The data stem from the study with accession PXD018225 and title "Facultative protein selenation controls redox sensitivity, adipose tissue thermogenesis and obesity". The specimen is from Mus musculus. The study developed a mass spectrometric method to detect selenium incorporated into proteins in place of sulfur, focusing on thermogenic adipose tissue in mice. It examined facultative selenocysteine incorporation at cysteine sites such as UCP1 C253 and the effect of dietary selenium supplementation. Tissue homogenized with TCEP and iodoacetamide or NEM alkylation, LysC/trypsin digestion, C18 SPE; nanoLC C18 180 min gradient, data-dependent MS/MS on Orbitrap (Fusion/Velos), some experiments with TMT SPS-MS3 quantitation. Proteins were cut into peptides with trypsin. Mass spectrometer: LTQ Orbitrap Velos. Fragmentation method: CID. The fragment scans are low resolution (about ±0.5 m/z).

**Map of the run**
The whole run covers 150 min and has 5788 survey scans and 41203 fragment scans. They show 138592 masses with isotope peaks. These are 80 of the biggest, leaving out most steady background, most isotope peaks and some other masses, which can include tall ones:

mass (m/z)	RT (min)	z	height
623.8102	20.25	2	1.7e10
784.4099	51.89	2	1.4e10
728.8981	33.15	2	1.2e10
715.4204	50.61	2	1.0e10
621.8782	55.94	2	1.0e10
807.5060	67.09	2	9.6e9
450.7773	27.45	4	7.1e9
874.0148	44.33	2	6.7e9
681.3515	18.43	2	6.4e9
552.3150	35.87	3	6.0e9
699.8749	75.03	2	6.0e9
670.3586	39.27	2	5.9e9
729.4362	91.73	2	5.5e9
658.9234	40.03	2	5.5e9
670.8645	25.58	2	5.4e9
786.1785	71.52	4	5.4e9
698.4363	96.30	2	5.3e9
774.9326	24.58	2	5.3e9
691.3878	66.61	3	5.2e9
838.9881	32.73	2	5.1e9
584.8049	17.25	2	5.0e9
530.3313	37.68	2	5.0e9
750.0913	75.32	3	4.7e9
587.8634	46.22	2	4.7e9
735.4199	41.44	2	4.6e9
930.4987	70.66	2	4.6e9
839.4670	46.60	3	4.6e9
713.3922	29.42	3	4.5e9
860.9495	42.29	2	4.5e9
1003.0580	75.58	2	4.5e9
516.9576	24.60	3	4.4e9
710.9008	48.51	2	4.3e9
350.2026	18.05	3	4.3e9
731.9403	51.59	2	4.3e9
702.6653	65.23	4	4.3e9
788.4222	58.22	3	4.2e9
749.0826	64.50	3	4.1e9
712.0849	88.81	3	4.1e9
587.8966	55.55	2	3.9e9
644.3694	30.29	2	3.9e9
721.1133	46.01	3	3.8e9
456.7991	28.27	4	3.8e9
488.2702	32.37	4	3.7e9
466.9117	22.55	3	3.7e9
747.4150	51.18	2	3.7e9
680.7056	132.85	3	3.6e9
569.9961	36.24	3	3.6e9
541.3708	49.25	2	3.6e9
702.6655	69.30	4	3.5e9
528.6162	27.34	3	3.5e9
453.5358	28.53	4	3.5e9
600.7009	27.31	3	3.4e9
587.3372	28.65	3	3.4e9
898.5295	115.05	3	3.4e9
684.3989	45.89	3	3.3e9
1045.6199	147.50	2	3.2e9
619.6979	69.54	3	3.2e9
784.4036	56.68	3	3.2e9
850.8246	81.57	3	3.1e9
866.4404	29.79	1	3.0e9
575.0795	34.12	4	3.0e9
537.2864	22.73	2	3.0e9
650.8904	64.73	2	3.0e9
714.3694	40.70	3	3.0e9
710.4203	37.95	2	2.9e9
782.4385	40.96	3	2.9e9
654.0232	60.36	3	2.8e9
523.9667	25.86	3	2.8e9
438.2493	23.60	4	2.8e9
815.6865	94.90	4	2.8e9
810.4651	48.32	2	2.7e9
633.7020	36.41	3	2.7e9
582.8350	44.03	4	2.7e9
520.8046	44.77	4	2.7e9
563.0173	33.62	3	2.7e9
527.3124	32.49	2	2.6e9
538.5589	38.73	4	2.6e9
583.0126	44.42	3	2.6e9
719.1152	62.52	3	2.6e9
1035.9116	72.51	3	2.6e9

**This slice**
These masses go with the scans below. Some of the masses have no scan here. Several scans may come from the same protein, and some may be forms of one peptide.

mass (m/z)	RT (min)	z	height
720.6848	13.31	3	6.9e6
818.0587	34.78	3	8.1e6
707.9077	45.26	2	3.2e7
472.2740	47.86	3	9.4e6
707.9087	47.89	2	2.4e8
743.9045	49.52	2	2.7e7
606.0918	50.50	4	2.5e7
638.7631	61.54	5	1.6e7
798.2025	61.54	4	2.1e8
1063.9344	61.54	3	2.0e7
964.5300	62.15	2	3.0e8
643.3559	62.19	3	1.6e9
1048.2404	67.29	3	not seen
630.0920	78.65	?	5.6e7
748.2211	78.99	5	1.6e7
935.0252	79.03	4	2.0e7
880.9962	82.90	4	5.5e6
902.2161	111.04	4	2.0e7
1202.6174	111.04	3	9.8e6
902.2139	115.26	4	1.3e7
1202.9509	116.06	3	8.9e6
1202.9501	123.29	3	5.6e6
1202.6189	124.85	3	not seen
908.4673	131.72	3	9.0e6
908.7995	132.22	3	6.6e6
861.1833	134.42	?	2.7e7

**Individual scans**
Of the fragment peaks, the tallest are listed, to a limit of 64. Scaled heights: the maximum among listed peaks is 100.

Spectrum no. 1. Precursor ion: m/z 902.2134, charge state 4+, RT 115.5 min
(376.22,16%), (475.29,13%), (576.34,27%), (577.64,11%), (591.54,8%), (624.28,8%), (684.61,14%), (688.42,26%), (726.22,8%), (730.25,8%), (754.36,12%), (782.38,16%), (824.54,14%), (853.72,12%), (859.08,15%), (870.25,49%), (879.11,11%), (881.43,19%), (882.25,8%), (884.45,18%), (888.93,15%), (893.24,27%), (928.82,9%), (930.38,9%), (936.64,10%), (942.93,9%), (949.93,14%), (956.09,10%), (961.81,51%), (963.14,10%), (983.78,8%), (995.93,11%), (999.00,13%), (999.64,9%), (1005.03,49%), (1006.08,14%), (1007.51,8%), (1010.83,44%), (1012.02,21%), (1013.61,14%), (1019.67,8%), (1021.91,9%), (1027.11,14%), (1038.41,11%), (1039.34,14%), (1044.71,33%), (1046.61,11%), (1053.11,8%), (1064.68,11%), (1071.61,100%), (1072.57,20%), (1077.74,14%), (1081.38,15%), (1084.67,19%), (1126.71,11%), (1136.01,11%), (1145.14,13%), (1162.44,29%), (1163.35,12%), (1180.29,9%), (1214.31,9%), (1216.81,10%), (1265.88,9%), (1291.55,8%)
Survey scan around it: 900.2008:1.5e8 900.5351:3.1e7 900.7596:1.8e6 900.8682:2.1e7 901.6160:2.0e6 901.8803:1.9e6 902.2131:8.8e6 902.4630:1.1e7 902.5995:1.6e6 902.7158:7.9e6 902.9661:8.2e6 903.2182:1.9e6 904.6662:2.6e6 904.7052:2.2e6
Annotation: 376.22 [y1], 475.29 [y2], 576.34 [y3], 726.22 [b12++], 754.36 [a5], 782.38 [b5], 824.54 [y5], 881.43 [b6], 882.25 [b6 13C], 1007.51 [a8], 1084.67 [b18++], 1136.01 [y17++]
Leading candidate: [TMT6plex]-C[Nethylmaleimide]APGVVGPTEADIDFDIIRNDNDTFTVK[TMT6plex]
Confidence in the match: probable, 90%
Protein: Filamin-A (Flna, Q8BTM8)

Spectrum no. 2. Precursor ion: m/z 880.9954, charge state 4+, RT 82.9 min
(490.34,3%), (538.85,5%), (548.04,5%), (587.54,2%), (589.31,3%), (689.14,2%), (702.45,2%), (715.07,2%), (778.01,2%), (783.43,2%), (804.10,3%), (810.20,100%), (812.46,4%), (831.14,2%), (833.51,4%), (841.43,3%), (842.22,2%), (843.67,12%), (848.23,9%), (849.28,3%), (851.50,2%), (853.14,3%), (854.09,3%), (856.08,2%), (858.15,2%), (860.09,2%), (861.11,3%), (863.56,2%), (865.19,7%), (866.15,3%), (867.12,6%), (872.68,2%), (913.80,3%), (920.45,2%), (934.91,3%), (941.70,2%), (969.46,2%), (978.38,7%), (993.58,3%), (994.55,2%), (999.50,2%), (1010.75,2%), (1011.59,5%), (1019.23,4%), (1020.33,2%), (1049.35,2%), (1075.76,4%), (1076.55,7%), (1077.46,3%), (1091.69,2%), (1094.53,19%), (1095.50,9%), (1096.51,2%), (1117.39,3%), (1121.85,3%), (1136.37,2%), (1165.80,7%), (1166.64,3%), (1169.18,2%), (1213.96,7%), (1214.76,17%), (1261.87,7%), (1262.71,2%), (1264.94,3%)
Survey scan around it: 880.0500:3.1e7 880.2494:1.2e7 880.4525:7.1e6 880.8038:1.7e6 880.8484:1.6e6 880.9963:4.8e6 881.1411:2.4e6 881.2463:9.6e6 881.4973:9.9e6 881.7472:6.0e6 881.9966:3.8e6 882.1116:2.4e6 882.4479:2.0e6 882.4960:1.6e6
Annotation: 490.34 [y2], 589.31 [y3], 810.20 [y21+++], 843.67 [y22+++], 993.58 [b7], 994.55 [b7 13C], 999.50 [y7], 1019.23 [y17++], 1076.55 [b8-H2O], 1077.46 [b8-H2O 13C], 1094.53 [b8], 1095.50 [b8 13C], 1165.80 [y20++], 1261.87 [b22++], 1264.94 [y22++]
Leading candidate: [TMT6plex]-HMPTSPITPPPVPGERPPSSMVPSILVNK[TMT6plex]
Confidence in the match: probable, 90%
Protein: Glutathione hydrolase 5 proenzyme (Ggt5, Q9Z2A9)

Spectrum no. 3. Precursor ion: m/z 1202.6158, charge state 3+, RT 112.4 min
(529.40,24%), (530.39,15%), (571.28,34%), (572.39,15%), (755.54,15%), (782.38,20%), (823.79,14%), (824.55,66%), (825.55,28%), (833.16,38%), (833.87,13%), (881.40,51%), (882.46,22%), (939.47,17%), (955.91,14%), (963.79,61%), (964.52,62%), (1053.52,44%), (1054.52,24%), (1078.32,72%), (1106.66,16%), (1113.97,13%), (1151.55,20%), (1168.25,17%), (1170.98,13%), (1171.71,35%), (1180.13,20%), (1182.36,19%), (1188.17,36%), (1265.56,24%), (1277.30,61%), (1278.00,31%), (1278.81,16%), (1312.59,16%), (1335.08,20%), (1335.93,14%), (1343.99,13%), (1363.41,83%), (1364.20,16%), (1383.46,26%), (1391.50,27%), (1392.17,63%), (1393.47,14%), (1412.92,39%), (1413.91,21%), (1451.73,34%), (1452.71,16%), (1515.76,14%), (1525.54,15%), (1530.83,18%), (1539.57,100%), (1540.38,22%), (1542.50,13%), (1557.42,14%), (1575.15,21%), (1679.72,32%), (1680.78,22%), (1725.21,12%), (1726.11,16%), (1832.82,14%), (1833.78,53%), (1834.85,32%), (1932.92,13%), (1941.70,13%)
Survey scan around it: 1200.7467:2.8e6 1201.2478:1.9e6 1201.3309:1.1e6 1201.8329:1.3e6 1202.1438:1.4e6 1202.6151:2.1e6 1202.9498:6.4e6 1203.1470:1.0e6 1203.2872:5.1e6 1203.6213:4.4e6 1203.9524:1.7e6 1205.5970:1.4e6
Same neutral mass as scan 1, in a different charge state, but 3 min earlier. Shared peaks include scan 1's b5, b6 and y5.
Annotation: 529.40 [b2], 782.38 [b5], 824.55 [y5], 825.55 [y5 13C], 833.16 [y12++], 881.40 [b6], 882.46 [b6 13C], 939.47 [y6], 963.79 [y14++], 1053.52 [y7], 1054.52 [y7 13C], 1078.32 [y16++], 1151.55 [y8-NH3], 1170.98 [y18++], 1265.56 [b10], 1277.30 [b21++], 1335.08 [y21++], 1363.41 [y22++], 1391.50 [b23++], 1412.92 [y23++], 1451.73 [b12], 1452.71 [b12 13C], 1515.76 [b25++], 1539.57 [y26++], 1557.42 [b26-H2O++], 1575.15 [y27++], 1679.72 [b14], 1680.78 [b14 13C], 1941.70 [b16]
Leading candidate: [TMT6plex]-C[Nethylmaleimide]APGVVGPTEADIDFDIIRNDNDTFTVK[TMT6plex]
Confidence in the match: secure, 99%
Protein: Filamin-A (Flna, Q8BTM8)

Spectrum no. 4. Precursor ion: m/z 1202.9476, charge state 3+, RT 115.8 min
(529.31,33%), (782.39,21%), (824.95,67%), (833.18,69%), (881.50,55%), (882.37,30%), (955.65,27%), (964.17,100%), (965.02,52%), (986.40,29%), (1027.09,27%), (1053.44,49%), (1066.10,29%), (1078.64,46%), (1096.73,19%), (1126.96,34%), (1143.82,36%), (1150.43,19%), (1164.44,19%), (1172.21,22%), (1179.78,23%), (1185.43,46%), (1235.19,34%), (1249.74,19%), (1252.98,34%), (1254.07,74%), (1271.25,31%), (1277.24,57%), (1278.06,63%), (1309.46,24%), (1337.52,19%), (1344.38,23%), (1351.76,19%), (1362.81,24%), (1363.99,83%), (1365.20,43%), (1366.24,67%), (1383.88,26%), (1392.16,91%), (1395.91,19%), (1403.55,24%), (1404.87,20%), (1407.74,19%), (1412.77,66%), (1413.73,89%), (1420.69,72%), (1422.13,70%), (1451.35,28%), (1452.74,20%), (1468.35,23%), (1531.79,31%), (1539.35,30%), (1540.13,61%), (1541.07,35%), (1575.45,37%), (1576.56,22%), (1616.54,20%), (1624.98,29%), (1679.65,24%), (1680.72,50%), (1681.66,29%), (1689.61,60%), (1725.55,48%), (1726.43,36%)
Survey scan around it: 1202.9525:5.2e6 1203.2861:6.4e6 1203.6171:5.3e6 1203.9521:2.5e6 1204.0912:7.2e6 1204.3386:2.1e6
Relative to scan 3, this peptide measures about 1.00 Da heavier. Recurring here: that scan's b2, b5, b6, b14, y7, y16++ and y27++.
Annotation: 529.31 [b2], 782.39 [b5], 881.50 [b6], 882.37 [b6 13C], 955.65 [y14-H2O++], 1027.09 [y26+++], 1053.44 [y7], 1078.64 [y16++], 1278.06 [b21++], 1363.99 [y22++], 1392.16 [b23++], 1540.13 [y26++], 1575.45 [y27++], 1616.54 [b27++], 1679.65 [b14]
Leading candidate: [TMT6plex]-C[Nethylmaleimide]APGVVGPTEADIDFDIIRN[Deamidated]DNDTFTVK[TMT6plex]
Confidence in the match: uncertain, 55%
Could also be: [TMT6plex]-C[Nethylmaleimide]APGVVGPTEADIDFDIIRNDNDTFTVK[TMT6plex] at M+1 (outside chance, 10%)
Either deamidation, or the instrument picked a heavier isotope.
Protein: Filamin-A (Flna, Q8BTM8), if the peptide is right

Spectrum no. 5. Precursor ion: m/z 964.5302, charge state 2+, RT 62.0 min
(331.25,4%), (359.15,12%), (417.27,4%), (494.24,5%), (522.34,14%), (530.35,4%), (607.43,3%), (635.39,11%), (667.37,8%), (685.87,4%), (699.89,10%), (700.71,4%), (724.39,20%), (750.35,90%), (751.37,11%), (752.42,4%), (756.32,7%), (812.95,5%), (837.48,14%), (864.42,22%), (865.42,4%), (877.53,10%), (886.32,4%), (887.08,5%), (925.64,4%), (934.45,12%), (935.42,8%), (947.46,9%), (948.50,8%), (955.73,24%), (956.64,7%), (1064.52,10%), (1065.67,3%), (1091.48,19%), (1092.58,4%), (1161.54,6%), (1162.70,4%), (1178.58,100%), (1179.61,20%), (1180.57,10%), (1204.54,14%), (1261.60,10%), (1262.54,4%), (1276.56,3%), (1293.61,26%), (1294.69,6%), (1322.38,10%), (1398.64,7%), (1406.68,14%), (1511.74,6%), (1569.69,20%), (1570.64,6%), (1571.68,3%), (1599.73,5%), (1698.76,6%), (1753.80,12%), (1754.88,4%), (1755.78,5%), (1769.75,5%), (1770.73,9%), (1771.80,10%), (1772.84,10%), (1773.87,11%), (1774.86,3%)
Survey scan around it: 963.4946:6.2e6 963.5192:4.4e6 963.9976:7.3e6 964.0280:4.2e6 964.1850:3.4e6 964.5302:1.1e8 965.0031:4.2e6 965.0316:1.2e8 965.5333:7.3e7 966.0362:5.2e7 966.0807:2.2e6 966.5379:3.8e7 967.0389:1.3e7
Annotation: 331.25 [a1], 359.15 [b1], 417.27 [y3], 494.24 [a2], 522.34 [b2], 530.35 [y4], 607.43 [a3], 635.39 [b3], 667.37 [y5], 699.89 [b10++], 724.39 [y6], 750.35 [b4], 751.37 [b4 13C], 756.32 [b11++], 812.95 [b12++], 837.48 [y7], 864.42 [b5], 865.42 [b5 13C], 877.53 [b13++], 947.46 [y8-H2O], 955.73 [prec-H2O++], 1064.52 [y9], 1065.67 [y9 13C], 1091.48 [b7], 1092.58 [b7 13C], 1161.54 [y10-NH3], 1162.70 [y10-NH3 13C], 1178.58 [y10], 1179.61 [y10 13C], 1204.54 [b8], 1261.60 [b9], 1262.54 [b9 13C], 1276.56 [y11-NH3], 1293.61 [y11], 1294.69 [y11 13C], 1398.64 [b10], 1406.68 [y12], 1511.74 [b11], 1569.69 [y13], 1570.64 [y13 13C], 1753.80 [b13], 1754.88 [b13 13C]
Leading candidate: [TMT6plex]-EYLDNVQLGHILER
Confidence in the match: secure, 99%
Protein: ATP-binding cassette sub-family D member 3 (Abcd3, P55096)

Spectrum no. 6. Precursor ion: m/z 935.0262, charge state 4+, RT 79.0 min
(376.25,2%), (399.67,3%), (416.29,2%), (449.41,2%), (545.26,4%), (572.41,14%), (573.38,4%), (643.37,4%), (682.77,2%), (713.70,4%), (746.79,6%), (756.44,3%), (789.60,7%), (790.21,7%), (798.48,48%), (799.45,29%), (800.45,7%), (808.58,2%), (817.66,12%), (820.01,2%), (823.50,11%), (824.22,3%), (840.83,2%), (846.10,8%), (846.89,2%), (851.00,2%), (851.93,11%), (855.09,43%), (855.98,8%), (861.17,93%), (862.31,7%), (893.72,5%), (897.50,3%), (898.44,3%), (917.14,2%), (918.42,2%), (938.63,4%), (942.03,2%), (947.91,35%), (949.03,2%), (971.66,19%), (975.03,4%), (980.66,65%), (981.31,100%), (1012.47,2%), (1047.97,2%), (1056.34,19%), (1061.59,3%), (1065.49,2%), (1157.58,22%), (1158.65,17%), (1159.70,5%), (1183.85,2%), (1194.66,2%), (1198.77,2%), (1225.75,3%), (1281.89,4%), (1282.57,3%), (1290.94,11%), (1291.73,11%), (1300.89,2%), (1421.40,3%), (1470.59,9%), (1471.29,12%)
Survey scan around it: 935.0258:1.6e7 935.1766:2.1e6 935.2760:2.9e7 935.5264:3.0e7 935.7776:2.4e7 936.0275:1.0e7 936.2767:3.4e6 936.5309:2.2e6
Annotation: 376.25 [y1], 399.67 [y5++], 545.26 [b3], 572.41 [y3], 573.38 [y3 13C], 798.48 [y5], 799.45 [y5 13C], 823.50 [b19+++], 851.93 [y18+++], 861.17 [b20+++], 897.50 [y6], 947.91 [b22+++], 980.66 [b23+++], 1056.34 [b25+++], 1157.58 [y8], 1158.65 [y8 13C], 1290.94 [b20++], 1470.59 [b23++]
Leading candidate: [TMT6plex]-VTDLPSAVTADQESHK[TMT6plex]VETLPYVPEPVK[TMT6plex]
Confidence in the match: secure, 99%
Protein: Protein ELYS (Ahctf1, Q8CJF7)

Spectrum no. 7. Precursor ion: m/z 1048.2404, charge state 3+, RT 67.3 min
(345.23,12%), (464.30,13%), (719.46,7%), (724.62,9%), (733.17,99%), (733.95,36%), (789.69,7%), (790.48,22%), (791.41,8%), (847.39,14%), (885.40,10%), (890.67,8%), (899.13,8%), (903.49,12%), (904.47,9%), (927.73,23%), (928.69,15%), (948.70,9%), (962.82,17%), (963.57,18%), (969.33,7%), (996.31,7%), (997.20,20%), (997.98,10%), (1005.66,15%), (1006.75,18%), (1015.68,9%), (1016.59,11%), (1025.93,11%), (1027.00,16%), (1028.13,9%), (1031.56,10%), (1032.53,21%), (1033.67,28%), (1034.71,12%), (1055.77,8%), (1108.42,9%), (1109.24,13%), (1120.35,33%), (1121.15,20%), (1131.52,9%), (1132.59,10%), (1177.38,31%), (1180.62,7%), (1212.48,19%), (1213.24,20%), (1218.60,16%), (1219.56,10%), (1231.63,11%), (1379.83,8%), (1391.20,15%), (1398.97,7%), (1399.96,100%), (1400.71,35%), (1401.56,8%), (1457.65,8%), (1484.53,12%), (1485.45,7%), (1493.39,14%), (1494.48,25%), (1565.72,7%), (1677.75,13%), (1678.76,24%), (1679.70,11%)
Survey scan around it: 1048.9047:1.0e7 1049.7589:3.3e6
Annotation: nothing assigned
Leading candidate: no confident match

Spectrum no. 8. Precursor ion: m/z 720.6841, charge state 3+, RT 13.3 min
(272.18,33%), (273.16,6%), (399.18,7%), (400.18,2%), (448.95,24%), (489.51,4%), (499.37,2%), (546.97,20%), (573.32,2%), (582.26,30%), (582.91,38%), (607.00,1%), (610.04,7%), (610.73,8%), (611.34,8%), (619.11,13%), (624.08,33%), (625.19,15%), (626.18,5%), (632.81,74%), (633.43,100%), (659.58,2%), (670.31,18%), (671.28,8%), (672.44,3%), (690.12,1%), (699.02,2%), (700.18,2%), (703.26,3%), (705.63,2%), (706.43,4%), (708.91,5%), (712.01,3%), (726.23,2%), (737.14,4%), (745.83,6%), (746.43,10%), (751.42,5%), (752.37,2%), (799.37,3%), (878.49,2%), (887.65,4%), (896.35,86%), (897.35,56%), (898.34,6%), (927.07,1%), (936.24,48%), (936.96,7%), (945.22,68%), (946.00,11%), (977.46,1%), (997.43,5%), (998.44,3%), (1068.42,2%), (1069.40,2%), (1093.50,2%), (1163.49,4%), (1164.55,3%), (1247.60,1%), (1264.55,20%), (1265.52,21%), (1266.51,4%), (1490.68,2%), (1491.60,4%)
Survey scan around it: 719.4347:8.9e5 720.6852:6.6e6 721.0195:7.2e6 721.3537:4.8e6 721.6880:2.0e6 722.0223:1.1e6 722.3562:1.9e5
Annotation: 272.18 [y2], 448.95 [y8++], 489.51 [b6++], 546.97 [b7++], 573.32 [y5], 582.26 [b8++], 624.08 [b9-H2O++], 632.81 [b9++], 670.31 [y6], 671.28 [y6 13C], 705.63 [y13++], 745.83 [b11++], 751.42 [b4], 752.37 [b4 13C], 799.37 [y7], 896.35 [y8], 897.35 [y8 13C], 945.22 [b15++], 977.46 [b6], 997.43 [y9], 998.44 [y9 13C], 1068.42 [y10], 1163.49 [b8], 1164.55 [b8 13C], 1264.55 [b9], 1490.68 [b11]
Leading candidate: [TMT6plex]-RYTTPEDATPEPGEDPR
Confidence in the match: probable, 90%
Protein: Guanine nucleotide-binding protein G(s) subunit alpha isoforms XLas (Gnas, Q6R0H7)

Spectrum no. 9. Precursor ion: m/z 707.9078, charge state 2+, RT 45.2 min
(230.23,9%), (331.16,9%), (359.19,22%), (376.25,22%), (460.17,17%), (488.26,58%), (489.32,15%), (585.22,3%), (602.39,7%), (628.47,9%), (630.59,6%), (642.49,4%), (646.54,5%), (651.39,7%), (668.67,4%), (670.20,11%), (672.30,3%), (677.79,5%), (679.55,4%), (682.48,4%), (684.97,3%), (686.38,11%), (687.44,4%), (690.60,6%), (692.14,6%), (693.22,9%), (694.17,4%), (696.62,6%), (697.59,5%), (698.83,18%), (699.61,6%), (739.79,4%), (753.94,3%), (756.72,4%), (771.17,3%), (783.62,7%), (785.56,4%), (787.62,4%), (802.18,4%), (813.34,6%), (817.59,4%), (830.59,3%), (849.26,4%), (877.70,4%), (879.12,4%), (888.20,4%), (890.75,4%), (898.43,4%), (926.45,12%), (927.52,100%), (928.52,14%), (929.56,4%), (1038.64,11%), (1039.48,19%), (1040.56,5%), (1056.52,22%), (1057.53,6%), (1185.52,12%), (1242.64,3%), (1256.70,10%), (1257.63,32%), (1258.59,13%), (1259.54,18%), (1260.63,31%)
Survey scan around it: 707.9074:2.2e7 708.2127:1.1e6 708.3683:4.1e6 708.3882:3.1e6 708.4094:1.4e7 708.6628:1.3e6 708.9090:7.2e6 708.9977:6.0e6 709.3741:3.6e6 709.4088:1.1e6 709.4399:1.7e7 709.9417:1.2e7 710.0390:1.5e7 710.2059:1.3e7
Annotation: 331.16 [a1], 359.19 [b1], 376.25 [y1], 460.17 [a2], 488.26 [b2], 489.32 [y2], 585.22 [b3], 602.39 [y3], 698.83 [prec-H2O++], 813.34 [b4], 830.59 [y4], 898.43 [a5], 926.45 [b5], 927.52 [y5], 928.52 [y5 13C], 1038.64 [y6-H2O], 1039.48 [b6], 1040.56 [b6 13C], 1056.52 [y6], 1057.53 [y6 13C]
Leading candidate: [TMT6plex]-EEPC[Nethylmaleimide]LLK[TMT6plex]
Confidence in the match: secure, 99%
Protein: Filamin-A (Flna, Q8BTM8) (or a close relative)

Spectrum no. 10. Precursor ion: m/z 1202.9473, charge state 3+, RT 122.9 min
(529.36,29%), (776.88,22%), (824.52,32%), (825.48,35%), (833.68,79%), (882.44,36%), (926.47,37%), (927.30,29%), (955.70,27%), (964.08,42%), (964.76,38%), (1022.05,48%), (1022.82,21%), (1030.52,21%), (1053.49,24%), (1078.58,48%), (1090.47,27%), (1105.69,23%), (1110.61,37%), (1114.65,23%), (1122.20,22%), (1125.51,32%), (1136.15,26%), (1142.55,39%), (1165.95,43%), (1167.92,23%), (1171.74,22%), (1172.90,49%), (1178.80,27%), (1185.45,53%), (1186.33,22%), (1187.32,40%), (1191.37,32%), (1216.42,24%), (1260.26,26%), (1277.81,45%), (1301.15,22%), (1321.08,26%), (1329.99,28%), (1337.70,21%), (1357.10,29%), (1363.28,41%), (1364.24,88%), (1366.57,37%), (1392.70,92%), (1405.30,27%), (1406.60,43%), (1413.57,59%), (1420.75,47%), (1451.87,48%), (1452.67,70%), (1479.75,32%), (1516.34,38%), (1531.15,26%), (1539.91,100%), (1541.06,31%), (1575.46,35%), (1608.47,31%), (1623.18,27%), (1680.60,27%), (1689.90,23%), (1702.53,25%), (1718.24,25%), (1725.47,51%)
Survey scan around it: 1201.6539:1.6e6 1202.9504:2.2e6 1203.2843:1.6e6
Compared with scan 3, the neutral mass is about 0.99 Da heavier. Shared peaks include that scan's b2, b12, y5, y7, y16++, y26++ and y27++.
Annotation: 529.36 [b2], 776.88 [y11++], 824.52 [y5], 833.68 [y12++], 955.70 [y14-H2O++], 964.76 [y14++], 1022.05 [y15++], 1053.49 [y7], 1078.58 [y16++], 1136.15 [y17++], 1171.74 [y18++], 1277.81 [b21++], 1413.57 [y23++], 1451.87 [b12], 1516.34 [b25++], 1539.91 [y26++], 1575.46 [y27++]
Leading candidate: [TMT6plex]-C[Nethylmaleimide]APGVVGPTEADIDFDIIRN[Deamidated]DNDTFTVK[TMT6plex]
Confidence in the match: probable, 90%
Protein: Filamin-A (Flna, Q8BTM8)

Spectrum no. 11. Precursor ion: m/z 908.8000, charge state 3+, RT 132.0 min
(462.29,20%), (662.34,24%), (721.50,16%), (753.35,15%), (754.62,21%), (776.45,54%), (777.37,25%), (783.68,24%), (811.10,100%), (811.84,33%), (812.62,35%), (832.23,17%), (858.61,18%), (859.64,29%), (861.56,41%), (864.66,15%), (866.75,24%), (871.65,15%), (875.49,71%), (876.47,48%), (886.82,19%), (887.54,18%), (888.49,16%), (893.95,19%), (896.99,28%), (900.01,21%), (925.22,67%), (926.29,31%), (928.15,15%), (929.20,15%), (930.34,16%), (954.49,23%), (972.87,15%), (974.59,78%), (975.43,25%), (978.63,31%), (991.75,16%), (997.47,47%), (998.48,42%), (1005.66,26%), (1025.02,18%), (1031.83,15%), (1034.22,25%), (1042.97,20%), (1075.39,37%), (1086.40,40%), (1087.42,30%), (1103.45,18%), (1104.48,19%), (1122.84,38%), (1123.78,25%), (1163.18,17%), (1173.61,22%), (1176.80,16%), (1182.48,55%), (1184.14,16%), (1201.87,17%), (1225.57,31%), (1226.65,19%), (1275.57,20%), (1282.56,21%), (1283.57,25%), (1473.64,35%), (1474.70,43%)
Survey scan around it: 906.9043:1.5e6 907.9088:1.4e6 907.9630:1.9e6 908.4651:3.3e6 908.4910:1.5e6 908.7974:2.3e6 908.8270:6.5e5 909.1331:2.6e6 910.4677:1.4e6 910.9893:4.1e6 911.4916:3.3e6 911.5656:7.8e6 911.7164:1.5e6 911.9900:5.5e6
Annotation: 462.29 [y4], 662.34 [y6], 754.62 [b11++], 811.10 [b12++], 864.66 [y15++], 875.49 [b13++], 900.01 [y16++], 925.22 [b14++], 974.59 [b15++], 997.47 [b7], 1031.83 [b16++], 1075.39 [b17++], 1104.48 [y10], 1173.61 [b19-H2O++], 1182.48 [b19++], 1225.57 [b8], 1226.65 [b8 13C], 1275.57 [b21++], 1282.56 [b9]
Leading candidate: [TMT6plex]-NGLAC[Nethylmaleimide]LAC[Nethylmaleimide]GPQLEVVN[Deamidated]SLTGER
Confidence in the match: favoured, 65%
Could also be: [TMT6plex]-NGLAC[Nethylmaleimide]LAC[Nethylmaleimide]GPQLEVVNSLTGER at M+1 (outside chance, 25%)
Either deamidation, or the instrument picked a heavier isotope.
Protein: Protein ELYS (Ahctf1, Q8CJF7)

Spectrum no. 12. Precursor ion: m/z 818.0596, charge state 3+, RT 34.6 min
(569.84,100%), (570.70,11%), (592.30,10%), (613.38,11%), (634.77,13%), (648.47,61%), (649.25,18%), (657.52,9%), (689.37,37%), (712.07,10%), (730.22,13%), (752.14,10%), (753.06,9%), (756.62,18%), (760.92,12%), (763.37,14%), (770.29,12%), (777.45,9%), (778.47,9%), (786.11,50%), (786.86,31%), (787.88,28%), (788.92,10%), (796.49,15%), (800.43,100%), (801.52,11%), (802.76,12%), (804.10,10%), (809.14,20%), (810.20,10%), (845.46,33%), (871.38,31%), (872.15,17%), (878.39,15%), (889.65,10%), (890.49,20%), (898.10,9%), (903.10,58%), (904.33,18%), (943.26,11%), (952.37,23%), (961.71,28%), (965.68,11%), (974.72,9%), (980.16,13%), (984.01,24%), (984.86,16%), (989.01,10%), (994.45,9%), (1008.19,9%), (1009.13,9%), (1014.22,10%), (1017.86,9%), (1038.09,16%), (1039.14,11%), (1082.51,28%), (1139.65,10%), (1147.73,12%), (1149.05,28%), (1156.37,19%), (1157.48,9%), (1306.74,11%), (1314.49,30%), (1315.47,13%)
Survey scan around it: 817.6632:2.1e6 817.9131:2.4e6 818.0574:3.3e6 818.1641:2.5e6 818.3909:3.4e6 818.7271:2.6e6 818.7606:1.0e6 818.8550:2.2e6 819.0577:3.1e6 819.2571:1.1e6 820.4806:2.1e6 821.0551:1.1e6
Annotation: 569.84 [b5++ or y9-H2O++], 613.38 [b6++], 648.47 [y5], 763.37 [y6], 845.46 [b10++], 878.39 [y7], 903.10 [b11++], 952.37 [b12++], 1017.86 [b13++], 1082.51 [b14++], 1139.65 [b15++], 1156.37 [y9], 1157.48 [y9 13C], 1314.49 [y11], 1315.47 [y11 13C]
Leading candidate: [TMT6plex]-K[TMT6plex]SYWDSAYDDDVMENR
Confidence in the match: secure, 99%
Protein: Sorting nexin-17 (Snx17, Q8BVL3)

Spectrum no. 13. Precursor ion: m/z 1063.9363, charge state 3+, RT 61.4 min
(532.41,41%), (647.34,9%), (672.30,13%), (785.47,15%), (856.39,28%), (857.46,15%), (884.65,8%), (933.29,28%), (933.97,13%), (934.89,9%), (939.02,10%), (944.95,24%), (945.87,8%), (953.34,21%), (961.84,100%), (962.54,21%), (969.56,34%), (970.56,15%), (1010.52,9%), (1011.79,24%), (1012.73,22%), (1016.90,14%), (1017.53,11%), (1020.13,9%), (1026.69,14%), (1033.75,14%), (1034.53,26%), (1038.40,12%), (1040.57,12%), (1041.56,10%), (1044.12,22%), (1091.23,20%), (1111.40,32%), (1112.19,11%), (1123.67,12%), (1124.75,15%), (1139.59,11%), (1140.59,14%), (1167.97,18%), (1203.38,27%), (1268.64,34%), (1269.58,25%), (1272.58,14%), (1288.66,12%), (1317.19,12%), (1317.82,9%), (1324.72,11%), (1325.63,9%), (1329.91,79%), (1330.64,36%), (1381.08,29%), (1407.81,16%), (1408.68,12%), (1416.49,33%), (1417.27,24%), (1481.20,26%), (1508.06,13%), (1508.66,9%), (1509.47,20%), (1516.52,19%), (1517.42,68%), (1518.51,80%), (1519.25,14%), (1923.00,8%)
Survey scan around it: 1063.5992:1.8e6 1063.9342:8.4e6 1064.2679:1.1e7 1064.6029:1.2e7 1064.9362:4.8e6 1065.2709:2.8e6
Annotation: 532.41 [y2], 647.34 [y3], 672.30 [b6], 785.47 [b7], 856.39 [b8], 857.46 [b8 13C], 884.65 [y11++], 933.97 [b16++], 961.84 [y13++], 969.56 [b9 or b17++], 1010.52 [y6], 1034.53 [b18++], 1040.57 [b10], 1041.56 [b10 13C], 1111.40 [y16++], 1123.67 [y7], 1139.59 [b11], 1167.97 [y17++], 1203.38 [y18++], 1268.64 [b12], 1269.58 [b12 13C], 1272.58 [b22++], 1288.66 [y20++], 1317.19 [y21++], 1329.91 [b23++], 1381.08 [y23++], 1407.81 [b24++], 1416.49 [y24++]
Leading candidate: [TMT6plex]-EAGAGGLAIAVEGPSK[TMT6plex]AEISFEDRK[TMT6plex]
Confidence in the match: secure, 99%
Protein: Filamin-A (Flna, Q8BTM8)

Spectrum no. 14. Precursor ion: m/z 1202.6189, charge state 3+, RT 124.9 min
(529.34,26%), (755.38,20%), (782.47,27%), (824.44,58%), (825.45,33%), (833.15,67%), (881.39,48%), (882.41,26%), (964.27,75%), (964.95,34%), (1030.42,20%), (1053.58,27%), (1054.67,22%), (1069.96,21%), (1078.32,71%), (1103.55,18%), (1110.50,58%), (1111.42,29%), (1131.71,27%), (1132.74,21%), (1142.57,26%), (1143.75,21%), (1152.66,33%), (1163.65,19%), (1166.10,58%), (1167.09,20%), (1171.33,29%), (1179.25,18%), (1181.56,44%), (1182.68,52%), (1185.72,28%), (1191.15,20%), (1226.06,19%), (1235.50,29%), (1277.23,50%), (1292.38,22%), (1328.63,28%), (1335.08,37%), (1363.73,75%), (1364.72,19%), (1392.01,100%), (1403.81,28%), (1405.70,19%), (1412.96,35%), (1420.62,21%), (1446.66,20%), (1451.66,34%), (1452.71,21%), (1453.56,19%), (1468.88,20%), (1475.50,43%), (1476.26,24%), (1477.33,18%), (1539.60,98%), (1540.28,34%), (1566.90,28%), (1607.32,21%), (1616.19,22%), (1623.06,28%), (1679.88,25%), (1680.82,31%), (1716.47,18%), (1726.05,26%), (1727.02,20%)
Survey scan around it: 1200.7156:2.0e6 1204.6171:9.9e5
Same precursor as scan 3, but 12 min later. The peaks in common include that scan's y7, y12++, y14++, y16++, y18++, y21++, y23++ and y26++.
Annotation: 529.34 [b2], 782.47 [b5], 824.44 [y5], 825.45 [y5 13C], 833.15 [y12++], 881.39 [b6], 882.41 [b6 13C], 964.27 [y14++], 1053.58 [y7], 1054.67 [y7 13C], 1078.32 [y16++], 1171.33 [y18++], 1235.50 [y19++], 1277.23 [b21++], 1335.08 [y21++], 1392.01 [b23++], 1403.81 [y23-H2O++], 1412.96 [y23++], 1420.62 [y10-H2O], 1451.66 [b12], 1452.71 [b12 13C], 1539.60 [y26++], 1616.19 [b27++], 1679.88 [b14], 1680.82 [b14 13C]
Leading candidate: [TMT6plex]-C[Nethylmaleimide]APGVVGPTEADIDFDIIRNDNDTFTVK[TMT6plex]
Confidence in the match: probable, 90%
Protein: Filamin-A (Flna, Q8BTM8)

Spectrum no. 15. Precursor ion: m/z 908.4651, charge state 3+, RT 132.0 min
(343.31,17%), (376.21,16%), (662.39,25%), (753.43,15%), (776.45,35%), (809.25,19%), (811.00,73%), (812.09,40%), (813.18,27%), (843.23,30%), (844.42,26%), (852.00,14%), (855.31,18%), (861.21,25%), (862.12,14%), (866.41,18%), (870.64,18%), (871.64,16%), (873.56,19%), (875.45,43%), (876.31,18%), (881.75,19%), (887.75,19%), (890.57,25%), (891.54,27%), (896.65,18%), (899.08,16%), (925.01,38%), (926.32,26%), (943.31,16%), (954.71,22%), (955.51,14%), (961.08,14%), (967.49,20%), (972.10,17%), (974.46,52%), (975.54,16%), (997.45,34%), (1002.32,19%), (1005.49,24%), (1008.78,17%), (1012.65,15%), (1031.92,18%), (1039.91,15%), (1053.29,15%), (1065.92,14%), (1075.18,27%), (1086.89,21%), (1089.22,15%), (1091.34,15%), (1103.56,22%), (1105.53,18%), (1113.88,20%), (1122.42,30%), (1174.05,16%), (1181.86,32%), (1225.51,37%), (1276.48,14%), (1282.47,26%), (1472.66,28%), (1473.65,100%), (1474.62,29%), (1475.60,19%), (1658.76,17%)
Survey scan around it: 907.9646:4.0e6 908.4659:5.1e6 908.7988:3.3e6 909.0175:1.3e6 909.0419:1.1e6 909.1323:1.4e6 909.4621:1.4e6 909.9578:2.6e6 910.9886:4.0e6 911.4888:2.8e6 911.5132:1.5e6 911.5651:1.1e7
Annotation: 662.39 [y6], 776.45 [y7], 811.00 [b12++], 866.41 [b13-H2O++], 875.45 [y8 or b13++], 890.57 [y16-H2O++], 925.01 [b14++], 926.32 [b6], 974.46 [y9], 975.54 [y9 13C], 997.45 [b7], 1031.92 [b16++], 1065.92 [b17-H2O++], 1075.18 [b17++], 1103.56 [y10], 1105.53 [y19++], 1122.42 [b18-H2O++], 1181.86 [b19++], 1225.51 [b8], 1282.47 [b9]
Leading candidate: [TMT6plex]-NGLAC[Nethylmaleimide]LAC[Nethylmaleimide]GPQLEVVNSLTGER
Confidence in the match: secure, 99%
Protein: Protein ELYS (Ahctf1, Q8CJF7)

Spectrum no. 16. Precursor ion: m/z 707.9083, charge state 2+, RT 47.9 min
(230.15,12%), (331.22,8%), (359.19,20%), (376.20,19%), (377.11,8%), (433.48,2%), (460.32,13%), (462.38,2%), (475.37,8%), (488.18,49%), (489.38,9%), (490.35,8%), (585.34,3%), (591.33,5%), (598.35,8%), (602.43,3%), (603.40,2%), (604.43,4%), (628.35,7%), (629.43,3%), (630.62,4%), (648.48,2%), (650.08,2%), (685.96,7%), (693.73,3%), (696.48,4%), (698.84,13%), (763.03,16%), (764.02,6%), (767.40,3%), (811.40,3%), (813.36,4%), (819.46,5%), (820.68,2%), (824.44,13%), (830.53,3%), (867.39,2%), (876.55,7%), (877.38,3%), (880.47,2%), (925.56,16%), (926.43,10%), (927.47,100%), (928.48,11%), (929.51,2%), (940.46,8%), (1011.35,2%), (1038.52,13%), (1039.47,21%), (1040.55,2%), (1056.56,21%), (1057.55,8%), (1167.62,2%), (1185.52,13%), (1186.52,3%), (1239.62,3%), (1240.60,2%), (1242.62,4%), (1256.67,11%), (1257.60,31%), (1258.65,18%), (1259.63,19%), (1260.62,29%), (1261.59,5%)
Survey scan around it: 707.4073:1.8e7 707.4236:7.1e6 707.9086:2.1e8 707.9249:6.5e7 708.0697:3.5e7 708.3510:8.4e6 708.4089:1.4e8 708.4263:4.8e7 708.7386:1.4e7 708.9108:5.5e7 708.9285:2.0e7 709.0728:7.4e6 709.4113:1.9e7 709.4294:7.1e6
Same precursor as scan 9, but 3 min later. Recurring here: that scan's b4, b5, b6, y1, y3, y4, y5 and y6.
Annotation: 331.22 [a1], 359.19 [b1], 376.20 [y1], 460.32 [a2], 488.18 [b2], 602.43 [y3], 698.84 [prec-H2O++], 813.36 [b4], 830.53 [y4], 926.43 [b5], 927.47 [y5], 928.48 [y5 13C], 1038.52 [y6-H2O], 1039.47 [b6], 1040.55 [b6 13C], 1056.56 [y6], 1057.55 [y6 13C]
Leading candidate: [TMT6plex]-EEPC[Nethylmaleimide]LLK[TMT6plex]
Confidence in the match: secure, 99%
Protein: Filamin-A (Flna, Q8BTM8) (or a close relative)

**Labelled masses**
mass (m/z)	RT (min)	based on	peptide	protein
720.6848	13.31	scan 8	[TMT6plex]-RYTTPEDATPEPGEDPR	Gnas
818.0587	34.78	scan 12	[TMT6plex]-K[TMT6plex]SYWDSAYDDDVMENR	Snx17
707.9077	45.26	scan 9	[TMT6plex]-EEPC[Nethylmaleimide]LLK[TMT6plex]	Flna (or a close relative)
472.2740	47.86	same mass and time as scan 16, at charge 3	[TMT6plex]-EEPC[Nethylmaleimide]LLK[TMT6plex]	Flna (or a close relative)
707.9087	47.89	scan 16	[TMT6plex]-EEPC[Nethylmaleimide]LLK[TMT6plex]	Flna (or a close relative)
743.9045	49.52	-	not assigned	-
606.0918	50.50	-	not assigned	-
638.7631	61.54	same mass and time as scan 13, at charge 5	[TMT6plex]-EAGAGGLAIAVEGPSK[TMT6plex]AEISFEDRK[TMT6plex]	Flna
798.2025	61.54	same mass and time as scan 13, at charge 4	[TMT6plex]-EAGAGGLAIAVEGPSK[TMT6plex]AEISFEDRK[TMT6plex]	Flna
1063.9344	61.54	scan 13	[TMT6plex]-EAGAGGLAIAVEGPSK[TMT6plex]AEISFEDRK[TMT6plex]	Flna
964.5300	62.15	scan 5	[TMT6plex]-EYLDNVQLGHILER	Abcd3
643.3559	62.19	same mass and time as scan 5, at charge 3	[TMT6plex]-EYLDNVQLGHILER	Abcd3
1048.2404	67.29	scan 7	not assigned	-
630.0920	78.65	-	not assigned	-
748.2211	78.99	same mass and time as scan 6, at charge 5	[TMT6plex]-VTDLPSAVTADQESHK[TMT6plex]VETLPYVPEPVK[TMT6plex]	Ahctf1
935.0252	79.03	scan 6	[TMT6plex]-VTDLPSAVTADQESHK[TMT6plex]VETLPYVPEPVK[TMT6plex]	Ahctf1
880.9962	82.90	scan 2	[TMT6plex]-HMPTSPITPPPVPGERPPSSMVPSILVNK[TMT6plex]	Ggt5
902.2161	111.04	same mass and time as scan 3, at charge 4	[TMT6plex]-C[Nethylmaleimide]APGVVGPTEADIDFDIIRNDNDTFTVK[TMT6plex]	Flna
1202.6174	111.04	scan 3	[TMT6plex]-C[Nethylmaleimide]APGVVGPTEADIDFDIIRNDNDTFTVK[TMT6plex]	Flna
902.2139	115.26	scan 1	[TMT6plex]-C[Nethylmaleimide]APGVVGPTEADIDFDIIRNDNDTFTVK[TMT6plex]	Flna
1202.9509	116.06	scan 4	[TMT6plex]-C[Nethylmaleimide]APGVVGPTEADIDFDIIRN[Deamidated]DNDTFTVK[TMT6plex] (uncertain)	Flna, if the peptide is right
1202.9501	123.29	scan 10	[TMT6plex]-C[Nethylmaleimide]APGVVGPTEADIDFDIIRN[Deamidated]DNDTFTVK[TMT6plex]	Flna
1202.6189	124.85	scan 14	[TMT6plex]-C[Nethylmaleimide]APGVVGPTEADIDFDIIRNDNDTFTVK[TMT6plex]	Flna
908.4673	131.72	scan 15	[TMT6plex]-NGLAC[Nethylmaleimide]LAC[Nethylmaleimide]GPQLEVVNSLTGER	Ahctf1
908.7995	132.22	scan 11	[TMT6plex]-NGLAC[Nethylmaleimide]LAC[Nethylmaleimide]GPQLEVVN[Deamidated]SLTGER (uncertain)	Ahctf1
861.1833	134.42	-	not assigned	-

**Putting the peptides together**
- Scans 1, 3, 9, 10, 13, 14 and 16: 3 peptides of Filamin-A (Flna, Q8BTM8). These scans cover residues 810-837, 1994-2000 and 2265-2289 of its 2647 residues. 1 of the peptides could also come from a close relative. Scan 4 may belong here too.
- Scans 6, 11 and 15: 2 peptides of Protein ELYS (Ahctf1, Q8CJF7). These scans cover residues 43-64 and 1634-1661 of its 2243 residues.